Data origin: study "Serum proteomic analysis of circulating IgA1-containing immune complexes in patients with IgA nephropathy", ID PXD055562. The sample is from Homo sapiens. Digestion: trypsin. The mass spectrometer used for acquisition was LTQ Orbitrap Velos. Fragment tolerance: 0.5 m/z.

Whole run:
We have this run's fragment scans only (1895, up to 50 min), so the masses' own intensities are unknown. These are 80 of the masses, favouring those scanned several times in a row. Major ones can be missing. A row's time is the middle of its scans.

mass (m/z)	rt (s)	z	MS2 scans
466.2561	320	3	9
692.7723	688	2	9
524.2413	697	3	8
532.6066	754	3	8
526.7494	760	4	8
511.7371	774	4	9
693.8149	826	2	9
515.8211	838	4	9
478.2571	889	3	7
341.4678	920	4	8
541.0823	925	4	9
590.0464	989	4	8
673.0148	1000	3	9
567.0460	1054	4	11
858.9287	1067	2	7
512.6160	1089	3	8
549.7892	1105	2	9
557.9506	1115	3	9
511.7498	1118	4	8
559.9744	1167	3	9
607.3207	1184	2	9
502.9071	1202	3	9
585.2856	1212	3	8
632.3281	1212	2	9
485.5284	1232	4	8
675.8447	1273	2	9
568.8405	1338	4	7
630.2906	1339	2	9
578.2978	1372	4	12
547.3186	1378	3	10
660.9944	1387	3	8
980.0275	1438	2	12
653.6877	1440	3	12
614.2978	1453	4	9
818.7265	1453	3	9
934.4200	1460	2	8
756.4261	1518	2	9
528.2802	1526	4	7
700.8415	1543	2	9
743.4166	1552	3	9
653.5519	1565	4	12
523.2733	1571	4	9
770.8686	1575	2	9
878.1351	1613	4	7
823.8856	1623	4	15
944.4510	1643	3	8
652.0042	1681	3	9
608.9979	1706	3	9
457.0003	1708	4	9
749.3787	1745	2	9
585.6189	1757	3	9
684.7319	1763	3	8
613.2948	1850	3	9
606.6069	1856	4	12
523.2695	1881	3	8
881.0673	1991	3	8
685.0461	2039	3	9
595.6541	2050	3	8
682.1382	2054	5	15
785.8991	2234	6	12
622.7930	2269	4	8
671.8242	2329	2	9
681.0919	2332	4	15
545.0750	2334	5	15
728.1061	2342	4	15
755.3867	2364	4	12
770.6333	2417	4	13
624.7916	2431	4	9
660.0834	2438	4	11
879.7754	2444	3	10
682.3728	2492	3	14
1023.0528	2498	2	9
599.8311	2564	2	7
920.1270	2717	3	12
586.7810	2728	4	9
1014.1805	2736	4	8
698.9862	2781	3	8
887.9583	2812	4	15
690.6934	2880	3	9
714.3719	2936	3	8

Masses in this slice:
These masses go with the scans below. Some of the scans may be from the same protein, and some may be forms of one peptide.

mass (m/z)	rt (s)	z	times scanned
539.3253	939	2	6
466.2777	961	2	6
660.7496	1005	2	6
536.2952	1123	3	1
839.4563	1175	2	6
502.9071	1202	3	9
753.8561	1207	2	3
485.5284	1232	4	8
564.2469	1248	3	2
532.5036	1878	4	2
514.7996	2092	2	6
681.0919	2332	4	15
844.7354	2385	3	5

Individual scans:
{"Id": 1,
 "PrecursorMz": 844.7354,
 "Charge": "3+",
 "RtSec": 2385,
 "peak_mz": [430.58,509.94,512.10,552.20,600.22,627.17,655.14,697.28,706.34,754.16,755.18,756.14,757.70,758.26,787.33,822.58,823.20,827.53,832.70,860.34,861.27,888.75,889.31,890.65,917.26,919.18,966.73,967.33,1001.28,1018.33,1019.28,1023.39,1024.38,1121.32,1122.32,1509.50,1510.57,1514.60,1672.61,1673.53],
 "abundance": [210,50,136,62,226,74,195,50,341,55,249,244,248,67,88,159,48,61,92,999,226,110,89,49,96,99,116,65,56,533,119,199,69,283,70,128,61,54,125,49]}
Matched peaks:
- 430.58: y7^2+
- 512.10: y8^2+
- 600.22: y5
- 627.17: b6
- 697.28: y12-H2O^2+
- 706.34: y12^2+
- 755.18: b14^2+
- 757.70: y13^2+
- 860.34: y7
- 861.27: y7 M+1
- 888.75: y15^2+
- 919.18: b8
- 966.73: b17^2+
- 1018.33: b9
- 1019.28: b9 M+1
- 1023.39: y8
- 1024.38: y8 M+1
- 1121.32: b10
- 1122.32: b10 M+1
- 1509.50: b14
- 1510.57: b14 M+1
- 1514.60: y13
- 1672.61: b15
- 1673.53: b15 M+1
Possible sequences:
1. QEGQALEYVCPSGFYPYPVQTR - very likely, 90%

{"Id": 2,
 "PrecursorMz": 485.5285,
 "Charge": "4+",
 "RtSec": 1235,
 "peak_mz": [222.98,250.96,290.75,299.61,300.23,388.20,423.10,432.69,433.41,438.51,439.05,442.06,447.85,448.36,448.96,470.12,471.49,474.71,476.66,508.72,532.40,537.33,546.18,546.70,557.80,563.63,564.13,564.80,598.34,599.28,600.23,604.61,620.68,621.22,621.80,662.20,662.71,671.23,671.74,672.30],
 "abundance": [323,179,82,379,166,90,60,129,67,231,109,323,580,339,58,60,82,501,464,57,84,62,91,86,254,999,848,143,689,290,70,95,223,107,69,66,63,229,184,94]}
Matched peaks: none
Possible sequences: no confident match

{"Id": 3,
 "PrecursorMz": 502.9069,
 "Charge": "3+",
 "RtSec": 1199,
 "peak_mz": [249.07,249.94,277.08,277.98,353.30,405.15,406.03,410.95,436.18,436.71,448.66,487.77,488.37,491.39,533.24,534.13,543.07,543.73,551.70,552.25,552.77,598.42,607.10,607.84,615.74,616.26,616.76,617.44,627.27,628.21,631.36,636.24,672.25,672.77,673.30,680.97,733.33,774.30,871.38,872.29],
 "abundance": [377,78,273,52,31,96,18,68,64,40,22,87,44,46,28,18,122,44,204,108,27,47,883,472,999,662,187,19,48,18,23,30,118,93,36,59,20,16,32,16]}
Matched peaks:
- 249.07: a2
- 277.08: b2
- 405.15: b3
- 406.03: b3 M+1
- 436.18: y7^2+
- 487.77: y8^2+
- 533.24: b4
- 543.07: y9-H2O^2+ or y9-NH3^2+
- 551.70: y9^2+
- 615.74: y10^2+
- 627.27: y5
- 628.21: y5 M+1
- 631.36: b10^2+
- 636.24: b5
- 672.77: y11^2+
- 680.97: b11^2+
- 733.33: b6
- 774.30: y6
- 871.38: y7
- 872.29: y7 M+1
Possible sequences:
1. YLQQCPFEDHVK - near certain, 99%

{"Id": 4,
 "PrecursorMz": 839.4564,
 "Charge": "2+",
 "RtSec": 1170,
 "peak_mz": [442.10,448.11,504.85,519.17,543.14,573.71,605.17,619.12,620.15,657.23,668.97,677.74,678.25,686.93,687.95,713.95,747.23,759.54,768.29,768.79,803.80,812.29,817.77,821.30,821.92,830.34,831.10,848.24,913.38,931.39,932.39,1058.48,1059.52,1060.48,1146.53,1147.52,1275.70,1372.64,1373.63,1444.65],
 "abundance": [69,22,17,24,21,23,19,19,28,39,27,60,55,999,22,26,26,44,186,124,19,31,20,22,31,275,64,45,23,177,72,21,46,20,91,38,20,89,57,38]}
Matched peaks:
- 448.11: y4
- 519.17: y5
- 573.71: y11^2+
- 619.12: b6
- 620.15: y6
- 677.74: y13-H2O^2+
- 686.93: y13^2+
- 747.23: b7
- 768.29: y14^2+
- 812.29: y8-H2O
- 848.24: b8
- 913.38: y9-H2O
- 931.39: y9
- 932.39: y9 M+1
- 1058.48: b10
- 1059.52: y10
- 1060.48: y10 M+1
- 1146.53: y11
- 1147.52: y11 M+1
- 1275.70: y12
- 1372.64: y13
- 1373.63: y13 M+1
- 1444.65: b14
Possible sequences:
1. AAYPESKTPLTATLSK - near certain, 99%

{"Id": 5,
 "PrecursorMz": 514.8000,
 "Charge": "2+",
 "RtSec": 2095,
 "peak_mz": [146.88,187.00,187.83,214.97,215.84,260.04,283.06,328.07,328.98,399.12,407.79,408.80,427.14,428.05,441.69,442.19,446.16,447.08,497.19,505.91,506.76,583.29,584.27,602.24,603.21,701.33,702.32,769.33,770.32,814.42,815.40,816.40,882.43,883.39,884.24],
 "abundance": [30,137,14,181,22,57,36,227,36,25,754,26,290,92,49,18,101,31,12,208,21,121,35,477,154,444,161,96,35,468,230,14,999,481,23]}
Matched peaks:
- 146.88: y1
- 187.00: a2
- 214.97: b2
- 260.04: y2
- 328.07: b3
- 399.12: a4
- 407.79: y6^2+
- 427.14: b4
- 428.05: b4 M+1
- 441.69: b7^2+
- 446.16: y3
- 447.08: y3 M+1
- 505.91: precursor-H2O^2+
- 583.29: b5
- 602.24: y4
- 603.21: y4 M+1
- 701.33: y5
- 702.32: y5 M+1
- 769.33: b6
- 770.32: b6 M+1
- 814.42: y6
- 815.40: y6 M+1
- 882.43: b7
- 883.39: b7 M+1
Possible sequences:
1. DVLVRWLQ - near certain, 99%

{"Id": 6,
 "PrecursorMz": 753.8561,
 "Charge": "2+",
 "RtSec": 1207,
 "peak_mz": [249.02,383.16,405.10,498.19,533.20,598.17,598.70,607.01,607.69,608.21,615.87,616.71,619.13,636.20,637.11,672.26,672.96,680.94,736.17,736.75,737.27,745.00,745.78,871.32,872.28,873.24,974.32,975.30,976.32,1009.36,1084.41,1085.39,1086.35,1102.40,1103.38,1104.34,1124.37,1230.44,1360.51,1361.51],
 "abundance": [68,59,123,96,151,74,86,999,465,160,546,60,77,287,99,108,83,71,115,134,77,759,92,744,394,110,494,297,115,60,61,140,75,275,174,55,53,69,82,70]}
The same neutral mass as scan 3, at another charge and at about the same time. Shared peaks include scan 3's b3, b4, b5, b11^2+, y7 and y10^2+.
Matched peaks:
- 249.02: a2
- 383.16: y3
- 405.10: b3
- 498.19: y4
- 533.20: b4
- 615.87: y10^2+
- 619.13: b5-NH3
- 636.20: b5
- 637.11: b5 M+1
- 672.26: y11^2+
- 680.94: b11^2+
- 745.00: precursor-H2O^2+
- 871.32: y7
- 872.28: y7 M+1
- 974.32: y8
- 975.30: y8 M+1
- 1009.36: b8
- 1084.41: y9-H2O
- 1085.39: y9-NH3
- 1086.35: y9-NH3 M+1
- 1102.40: y9
- 1103.38: y9 M+1
- 1124.37: b9
- 1230.44: y10
- 1360.51: b11
- 1361.51: b11 M+1
Possible sequences:
1. YLQQCPFEDHVK - near certain, 99%

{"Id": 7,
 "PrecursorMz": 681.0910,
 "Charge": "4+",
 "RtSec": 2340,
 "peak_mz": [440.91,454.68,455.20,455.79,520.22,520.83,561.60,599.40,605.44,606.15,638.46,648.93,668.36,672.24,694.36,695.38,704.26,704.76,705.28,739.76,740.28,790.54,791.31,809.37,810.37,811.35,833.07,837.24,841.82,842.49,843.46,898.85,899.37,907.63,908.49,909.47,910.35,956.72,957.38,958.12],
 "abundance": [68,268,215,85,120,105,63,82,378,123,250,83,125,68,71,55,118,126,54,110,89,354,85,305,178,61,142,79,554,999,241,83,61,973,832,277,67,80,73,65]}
Matched peaks:
- 454.68: b8^2+
- 520.22: b9^2+
- 605.44: y15^3+
- 638.46: y16^3+
- 648.93: b12-H2O^2+
- 694.36: b6
- 704.76: y11^2+
- 739.76: y12^2+
- 790.54: y13^2+
- 809.37: b7
- 810.37: b7 M+1
- 833.07: y14-H2O^2+
- 837.24: y21^3+
- 841.82: y14^2+
- 907.63: y15^2+
Possible sequences:
1. LVRPEVDVMCTAFHDNEETFLKK - very likely, 90%

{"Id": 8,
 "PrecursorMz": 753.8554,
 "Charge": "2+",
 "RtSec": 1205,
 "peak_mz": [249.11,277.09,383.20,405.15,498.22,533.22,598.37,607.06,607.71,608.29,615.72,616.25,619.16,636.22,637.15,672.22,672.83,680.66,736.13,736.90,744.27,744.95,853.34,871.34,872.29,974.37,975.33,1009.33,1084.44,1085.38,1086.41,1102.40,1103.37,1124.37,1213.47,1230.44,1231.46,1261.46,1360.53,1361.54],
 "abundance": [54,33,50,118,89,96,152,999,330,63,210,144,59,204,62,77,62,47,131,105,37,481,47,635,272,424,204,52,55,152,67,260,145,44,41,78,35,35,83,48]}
The same precursor as scan 6 and at about the same time. Recurring here: scan 6's b11, y3, y4, y7, y8, y9, y10 and y10^2+.
Matched peaks:
- 249.11: a2
- 277.09: b2
- 383.20: y3
- 405.15: b3
- 498.22: y4
- 533.22: b4
- 615.72: y10^2+
- 619.16: b5-NH3
- 636.22: b5
- 637.15: b5 M+1
- 744.95: precursor-H2O^2+
- 853.34: y7-H2O
- 871.34: y7
- 872.29: y7 M+1
- 974.37: y8
- 975.33: y8 M+1
- 1009.33: b8
- 1084.44: y9-H2O
- 1085.38: y9-NH3
- 1086.41: y9-NH3 M+1
- 1102.40: y9
- 1103.37: y9 M+1
- 1124.37: b9
- 1213.47: y10-NH3
- 1230.44: y10
- 1231.46: y10 M+1
- 1261.46: b10
- 1360.53: b11
- 1361.54: b11 M+1
Possible sequences:
1. YLQQCPFEDHVK - near certain, 99%

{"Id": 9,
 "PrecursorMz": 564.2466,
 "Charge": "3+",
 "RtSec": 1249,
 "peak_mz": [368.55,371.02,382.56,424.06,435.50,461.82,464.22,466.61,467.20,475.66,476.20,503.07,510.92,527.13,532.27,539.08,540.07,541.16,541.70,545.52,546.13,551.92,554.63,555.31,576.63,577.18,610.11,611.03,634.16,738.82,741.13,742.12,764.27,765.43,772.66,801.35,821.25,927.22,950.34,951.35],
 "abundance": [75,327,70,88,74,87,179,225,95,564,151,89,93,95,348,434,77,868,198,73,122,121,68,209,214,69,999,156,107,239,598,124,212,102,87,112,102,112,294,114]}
Matched peaks:
- 371.02: y7^2+
- 382.56: b6^2+
- 424.06: y4
- 435.50: y8^2+
- 464.22: y9^2+
- 466.61: b8-H2O^2+
- 475.66: b8^2+
- 532.27: b9-H2O^2+
- 539.08: y5
- 540.07: y5 M+1
- 541.16: b9^2+
- 546.13: y10^2+
- 576.63: b10^2+
- 610.11: y6
- 611.03: y6 M+1
- 634.16: b11^2+
- 738.82: y13^2+
- 741.13: y7
- 742.12: y7 M+1
- 764.27: b6
- 765.43: b6 M+1
- 772.66: b14^2+
- 821.25: b7
- 927.22: y9
- 950.34: b8
- 951.35: b8 M+1
Possible sequences:
1. TLRETYGEMADCCAK - near certain, 99%

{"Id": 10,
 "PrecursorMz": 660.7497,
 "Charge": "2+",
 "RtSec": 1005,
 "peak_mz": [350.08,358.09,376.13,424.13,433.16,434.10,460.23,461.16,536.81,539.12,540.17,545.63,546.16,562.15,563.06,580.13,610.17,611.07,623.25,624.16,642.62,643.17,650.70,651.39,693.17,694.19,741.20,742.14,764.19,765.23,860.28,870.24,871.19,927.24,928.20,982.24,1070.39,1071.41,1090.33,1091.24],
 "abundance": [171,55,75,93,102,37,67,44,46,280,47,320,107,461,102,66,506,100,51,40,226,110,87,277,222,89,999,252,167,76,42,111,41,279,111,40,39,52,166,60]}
Relative to scan 9, this peptide measures about 370.23 Da lighter. The peaks in common include scan 9's y4, y5, y6, y7, y9 and y10^2+. Moved by the same mass: scan 9's b8 to 580.13 (b5 here).
Matched peaks:
- 376.13: b3-H2O
- 424.13: y4
- 433.16: b4-H2O
- 536.81: y10-H2O^2+
- 539.12: y5
- 540.17: y5 M+1
- 545.63: y10^2+
- 562.15: b5-H2O
- 563.06: b5-H2O M+1
- 580.13: b5
- 610.17: y6
- 611.07: y6 M+1
- 693.17: b6-H2O
- 694.19: b6-H2O M+1
- 741.20: y7
- 742.14: y7 M+1
- 764.19: b7-H2O
- 870.24: y8
- 871.19: y8 M+1
- 927.24: y9
- 928.20: y9 M+1
- 982.24: b9-H2O
- 1090.33: y10
- 1091.24: y10 M+1
Possible sequences:
1. ETYGEMADCCAK - near certain, 99%

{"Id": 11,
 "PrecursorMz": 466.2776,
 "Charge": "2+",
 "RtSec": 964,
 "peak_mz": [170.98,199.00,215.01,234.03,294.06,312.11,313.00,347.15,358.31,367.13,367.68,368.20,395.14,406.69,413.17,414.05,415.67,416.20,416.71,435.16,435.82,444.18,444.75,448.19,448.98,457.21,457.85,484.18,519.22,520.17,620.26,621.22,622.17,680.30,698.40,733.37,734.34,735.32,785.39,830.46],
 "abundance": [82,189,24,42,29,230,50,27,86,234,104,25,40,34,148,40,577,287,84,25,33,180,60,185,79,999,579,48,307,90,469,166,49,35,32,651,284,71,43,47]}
Compared with scan 4, the neutral mass is about 746.36 Da lighter. Shared peaks include that scan's y4, y5 and y6. Moved by the same mass: that scan's b10 to 312.11 (b3 here), b14 to 698.40 (b7 here).
Matched peaks:
- 170.98: a2
- 199.00: b2
- 234.03: y2
- 294.06: b3-H2O
- 312.11: b3
- 347.15: y3
- 358.31: y7-H2O^2+
- 367.13: y7^2+
- 395.14: b4-H2O
- 406.69: y8-H2O^2+
- 413.17: b4
- 414.05: b4 M+1
- 415.67: y8^2+
- 448.19: y4
- 457.21: precursor-H2O^2+
- 484.18: b5
- 519.22: y5
- 520.17: y5 M+1
- 620.26: y6
- 621.22: y6 M+1
- 680.30: b7-H2O
- 698.40: b7
- 733.37: y7
- 734.34: y7 M+1
- 785.39: b8
- 830.46: y8
Possible sequences:
1. TPLTATLSK - near certain, 99%

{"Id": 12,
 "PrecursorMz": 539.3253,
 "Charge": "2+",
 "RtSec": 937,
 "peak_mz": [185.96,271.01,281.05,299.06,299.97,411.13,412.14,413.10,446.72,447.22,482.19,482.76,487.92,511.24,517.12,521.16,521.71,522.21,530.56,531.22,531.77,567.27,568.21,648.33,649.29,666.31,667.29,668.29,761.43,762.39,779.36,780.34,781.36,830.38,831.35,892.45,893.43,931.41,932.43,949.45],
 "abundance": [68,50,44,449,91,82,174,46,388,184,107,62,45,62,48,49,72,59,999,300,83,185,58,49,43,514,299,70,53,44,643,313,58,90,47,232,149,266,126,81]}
Matched peaks:
- 185.96: b2
- 271.01: a3
- 281.05: b3-H2O
- 299.06: b3
- 411.13: y3
- 412.14: b4
- 413.10: b4 M+1
- 446.72: y7^2+
- 482.19: y8^2+
- 511.24: b5
- 530.56: precursor-H2O^2+
- 531.22: precursor-NH3^2+
- 567.27: y4
- 568.21: y4 M+1
- 648.33: y5-H2O
- 666.31: y5
- 761.43: y6-H2O
- 779.36: y6
- 780.34: y6 M+1
- 830.38: b7
- 831.35: b7 M+1
- 892.45: y7
- 893.43: y7 M+1
- 931.41: b8
- 932.43: b8 M+1
Possible sequences:
1. NALLVRYTK - near certain, 99%

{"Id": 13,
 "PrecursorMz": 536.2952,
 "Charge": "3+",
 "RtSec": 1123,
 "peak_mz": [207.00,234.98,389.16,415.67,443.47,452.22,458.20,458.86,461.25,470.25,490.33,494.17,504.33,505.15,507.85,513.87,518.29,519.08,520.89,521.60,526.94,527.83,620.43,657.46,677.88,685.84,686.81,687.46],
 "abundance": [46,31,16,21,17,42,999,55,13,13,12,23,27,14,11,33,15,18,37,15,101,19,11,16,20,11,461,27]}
Matched peaks:
- 207.00: a2
- 234.98: b2
- 415.67: y8^2+
- 458.20: y13^3+
- 494.17: b9^2+
- 686.81: y13^2+
Possible sequences:
1. AYPESKTPLTATLSK - very likely, 85%
2. anything else - long shot, 15%

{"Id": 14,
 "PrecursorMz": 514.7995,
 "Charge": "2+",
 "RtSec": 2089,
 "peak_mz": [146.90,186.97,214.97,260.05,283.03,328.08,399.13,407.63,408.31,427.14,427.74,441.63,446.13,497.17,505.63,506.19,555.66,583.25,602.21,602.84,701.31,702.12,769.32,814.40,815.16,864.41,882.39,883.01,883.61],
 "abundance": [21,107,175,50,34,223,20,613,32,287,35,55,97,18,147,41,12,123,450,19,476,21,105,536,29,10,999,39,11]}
The same precursor as scan 5 and at about the same time. Shared peaks include scan 5's b7^2+, y1, y2, y3, y4, y5, y6 and y6^2+.
Matched peaks:
- 146.90: y1
- 186.97: a2
- 214.97: b2
- 260.05: y2
- 328.08: b3
- 399.13: a4
- 407.63: y6^2+
- 427.14: b4
- 441.63: b7^2+
- 446.13: y3
- 505.63: precursor-H2O^2+
- 583.25: b5
- 602.21: y4
- 701.31: y5
- 702.12: y5 M+1
- 769.32: b6
- 814.40: y6
- 864.41: b7-H2O
- 882.39: b7
Possible sequences:
1. DVLVRWLQ - near certain, 99%

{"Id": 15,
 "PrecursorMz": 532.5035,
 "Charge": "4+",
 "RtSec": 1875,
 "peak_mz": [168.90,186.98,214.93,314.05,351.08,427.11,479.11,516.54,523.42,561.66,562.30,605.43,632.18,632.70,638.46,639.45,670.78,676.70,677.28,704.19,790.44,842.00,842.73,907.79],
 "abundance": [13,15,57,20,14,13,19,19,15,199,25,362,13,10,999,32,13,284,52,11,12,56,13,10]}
Relative to scan 7, this peptide measures about 594.35 Da lighter. Shared peaks include scan 7's y14^2+, y15^3+ and y16^3+. Moved by the same mass: that scan's b7 to 214.93 (b2 here).
Matched peaks:
- 214.93: b2
- 314.05: b3
- 561.66: y14^3+
- 562.30: y9^2+
- 605.43: y15^3+
- 638.46: y16^3+
- 676.70: y17^3+
- 842.00: y14^2+
Possible sequences:
1. VDVMCTAFHDNEETFLKK - very likely, 90%

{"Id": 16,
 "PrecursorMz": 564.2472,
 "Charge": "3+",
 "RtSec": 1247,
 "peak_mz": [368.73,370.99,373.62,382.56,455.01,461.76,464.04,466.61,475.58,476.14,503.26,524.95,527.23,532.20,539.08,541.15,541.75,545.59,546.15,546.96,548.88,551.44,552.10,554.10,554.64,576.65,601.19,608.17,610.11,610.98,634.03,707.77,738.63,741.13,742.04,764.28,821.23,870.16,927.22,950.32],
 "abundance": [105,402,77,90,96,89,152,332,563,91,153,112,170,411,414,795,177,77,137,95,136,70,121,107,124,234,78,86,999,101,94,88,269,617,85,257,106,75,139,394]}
Same precursor as scan 9 and at about the same time. Recurring here: scan 9's y5, y6, y7, y7^2+, y9, y9^2+, y10^2+ and y13^2+.
Matched peaks:
- 370.99: y7^2+
- 373.62: b6-H2O^2+
- 382.56: b6^2+
- 464.04: y9^2+
- 466.61: b8-H2O^2+
- 475.58: b8^2+
- 532.20: b9-H2O^2+
- 539.08: y5
- 541.15: b9^2+
- 546.15: y10^2+
- 576.65: b10^2+
- 601.19: b5
- 610.11: y6
- 610.98: y6 M+1
- 634.03: b11^2+
- 738.63: y13^2+
- 741.13: y7
- 742.04: y7 M+1
- 764.28: b6
- 821.23: b7
- 870.16: y8
- 927.22: y9
- 950.32: b8
Possible sequences:
1. TLRETYGEMADCCAK - near certain, 99%

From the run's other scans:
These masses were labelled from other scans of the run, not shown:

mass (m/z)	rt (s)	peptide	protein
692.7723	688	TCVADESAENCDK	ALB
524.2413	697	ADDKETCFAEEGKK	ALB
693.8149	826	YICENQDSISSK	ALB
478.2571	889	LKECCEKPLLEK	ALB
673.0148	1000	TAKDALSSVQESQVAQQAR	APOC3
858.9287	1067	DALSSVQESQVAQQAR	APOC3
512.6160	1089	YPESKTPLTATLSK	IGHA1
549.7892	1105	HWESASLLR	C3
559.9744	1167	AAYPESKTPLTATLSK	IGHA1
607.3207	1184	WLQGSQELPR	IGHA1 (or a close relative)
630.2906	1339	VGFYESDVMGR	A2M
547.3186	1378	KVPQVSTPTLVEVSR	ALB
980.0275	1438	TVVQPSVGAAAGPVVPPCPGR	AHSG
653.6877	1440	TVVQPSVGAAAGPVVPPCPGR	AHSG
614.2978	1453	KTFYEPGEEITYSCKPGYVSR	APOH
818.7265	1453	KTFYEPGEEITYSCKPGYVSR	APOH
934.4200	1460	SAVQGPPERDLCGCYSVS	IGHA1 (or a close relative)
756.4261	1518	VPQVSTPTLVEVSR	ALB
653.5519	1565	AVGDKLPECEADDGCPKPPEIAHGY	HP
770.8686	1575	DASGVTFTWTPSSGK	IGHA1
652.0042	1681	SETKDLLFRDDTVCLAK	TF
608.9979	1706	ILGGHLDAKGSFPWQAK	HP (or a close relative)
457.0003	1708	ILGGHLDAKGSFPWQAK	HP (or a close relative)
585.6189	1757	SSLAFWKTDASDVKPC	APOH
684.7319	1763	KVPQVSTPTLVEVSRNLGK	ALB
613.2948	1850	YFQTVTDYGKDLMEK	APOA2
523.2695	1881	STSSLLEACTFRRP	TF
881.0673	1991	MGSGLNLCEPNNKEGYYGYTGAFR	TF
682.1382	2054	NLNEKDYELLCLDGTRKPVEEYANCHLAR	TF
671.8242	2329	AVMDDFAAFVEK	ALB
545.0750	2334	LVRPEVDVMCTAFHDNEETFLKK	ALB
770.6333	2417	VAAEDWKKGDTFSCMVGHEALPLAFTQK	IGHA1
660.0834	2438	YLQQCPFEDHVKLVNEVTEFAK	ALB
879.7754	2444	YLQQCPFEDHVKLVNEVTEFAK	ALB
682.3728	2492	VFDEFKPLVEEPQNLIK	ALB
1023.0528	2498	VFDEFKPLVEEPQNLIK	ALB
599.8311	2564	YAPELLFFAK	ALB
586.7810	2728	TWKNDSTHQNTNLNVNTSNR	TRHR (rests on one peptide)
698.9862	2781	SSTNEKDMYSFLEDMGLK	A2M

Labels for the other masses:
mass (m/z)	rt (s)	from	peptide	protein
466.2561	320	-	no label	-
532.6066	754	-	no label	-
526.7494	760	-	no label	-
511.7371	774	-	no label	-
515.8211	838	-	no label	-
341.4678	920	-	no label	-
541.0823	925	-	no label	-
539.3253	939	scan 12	NALLVRYTK	ALB
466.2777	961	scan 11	TPLTATLSK	IGHA1
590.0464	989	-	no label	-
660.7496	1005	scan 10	ETYGEMADCCAK	ALB
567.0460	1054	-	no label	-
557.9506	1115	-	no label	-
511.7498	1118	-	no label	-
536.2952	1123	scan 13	AYPESKTPLTATLSK	IGHA1
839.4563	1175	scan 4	AAYPESKTPLTATLSK	IGHA1
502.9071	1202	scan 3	YLQQCPFEDHVK	ALB
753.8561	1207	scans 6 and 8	YLQQCPFEDHVK	ALB
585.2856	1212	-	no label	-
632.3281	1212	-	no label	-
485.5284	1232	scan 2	no label	-
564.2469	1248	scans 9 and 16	TLRETYGEMADCCAK	ALB
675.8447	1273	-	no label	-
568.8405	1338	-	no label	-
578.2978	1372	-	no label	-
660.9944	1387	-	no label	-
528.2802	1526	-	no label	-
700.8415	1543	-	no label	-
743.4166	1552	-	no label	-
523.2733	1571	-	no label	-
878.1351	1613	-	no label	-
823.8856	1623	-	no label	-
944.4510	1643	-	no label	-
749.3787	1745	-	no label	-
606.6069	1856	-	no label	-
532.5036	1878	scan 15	VDVMCTAFHDNEETFLKK	ALB
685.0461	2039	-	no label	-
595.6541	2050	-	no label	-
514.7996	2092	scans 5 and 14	DVLVRWLQ	IGHA1 (or a close relative)
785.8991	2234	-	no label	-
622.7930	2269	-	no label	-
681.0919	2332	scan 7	LVRPEVDVMCTAFHDNEETFLKK	ALB
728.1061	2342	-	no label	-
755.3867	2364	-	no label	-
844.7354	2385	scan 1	QEGQALEYVCPSGFYPYPVQTR	CFB
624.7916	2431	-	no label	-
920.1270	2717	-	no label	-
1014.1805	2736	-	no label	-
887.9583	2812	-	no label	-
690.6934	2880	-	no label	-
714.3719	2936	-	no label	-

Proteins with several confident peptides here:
- Scans 3, 6, 7, 8, 9, 10, 12, 15 and 16: 6 peptides of Albumin (ALB, P02768). These scans cover residues 54-65, 103-117, 139-161 and 429-437 of its 609 residues.
- Scans 4, 5, 11, 13 and 14: 4 peptides of Immunoglobulin heavy constant alpha 1 (IGHA1, P01876). These scans cover residues 206-221 and 259-266 of its 398 residues. 1 of the peptides could also come from a close relative.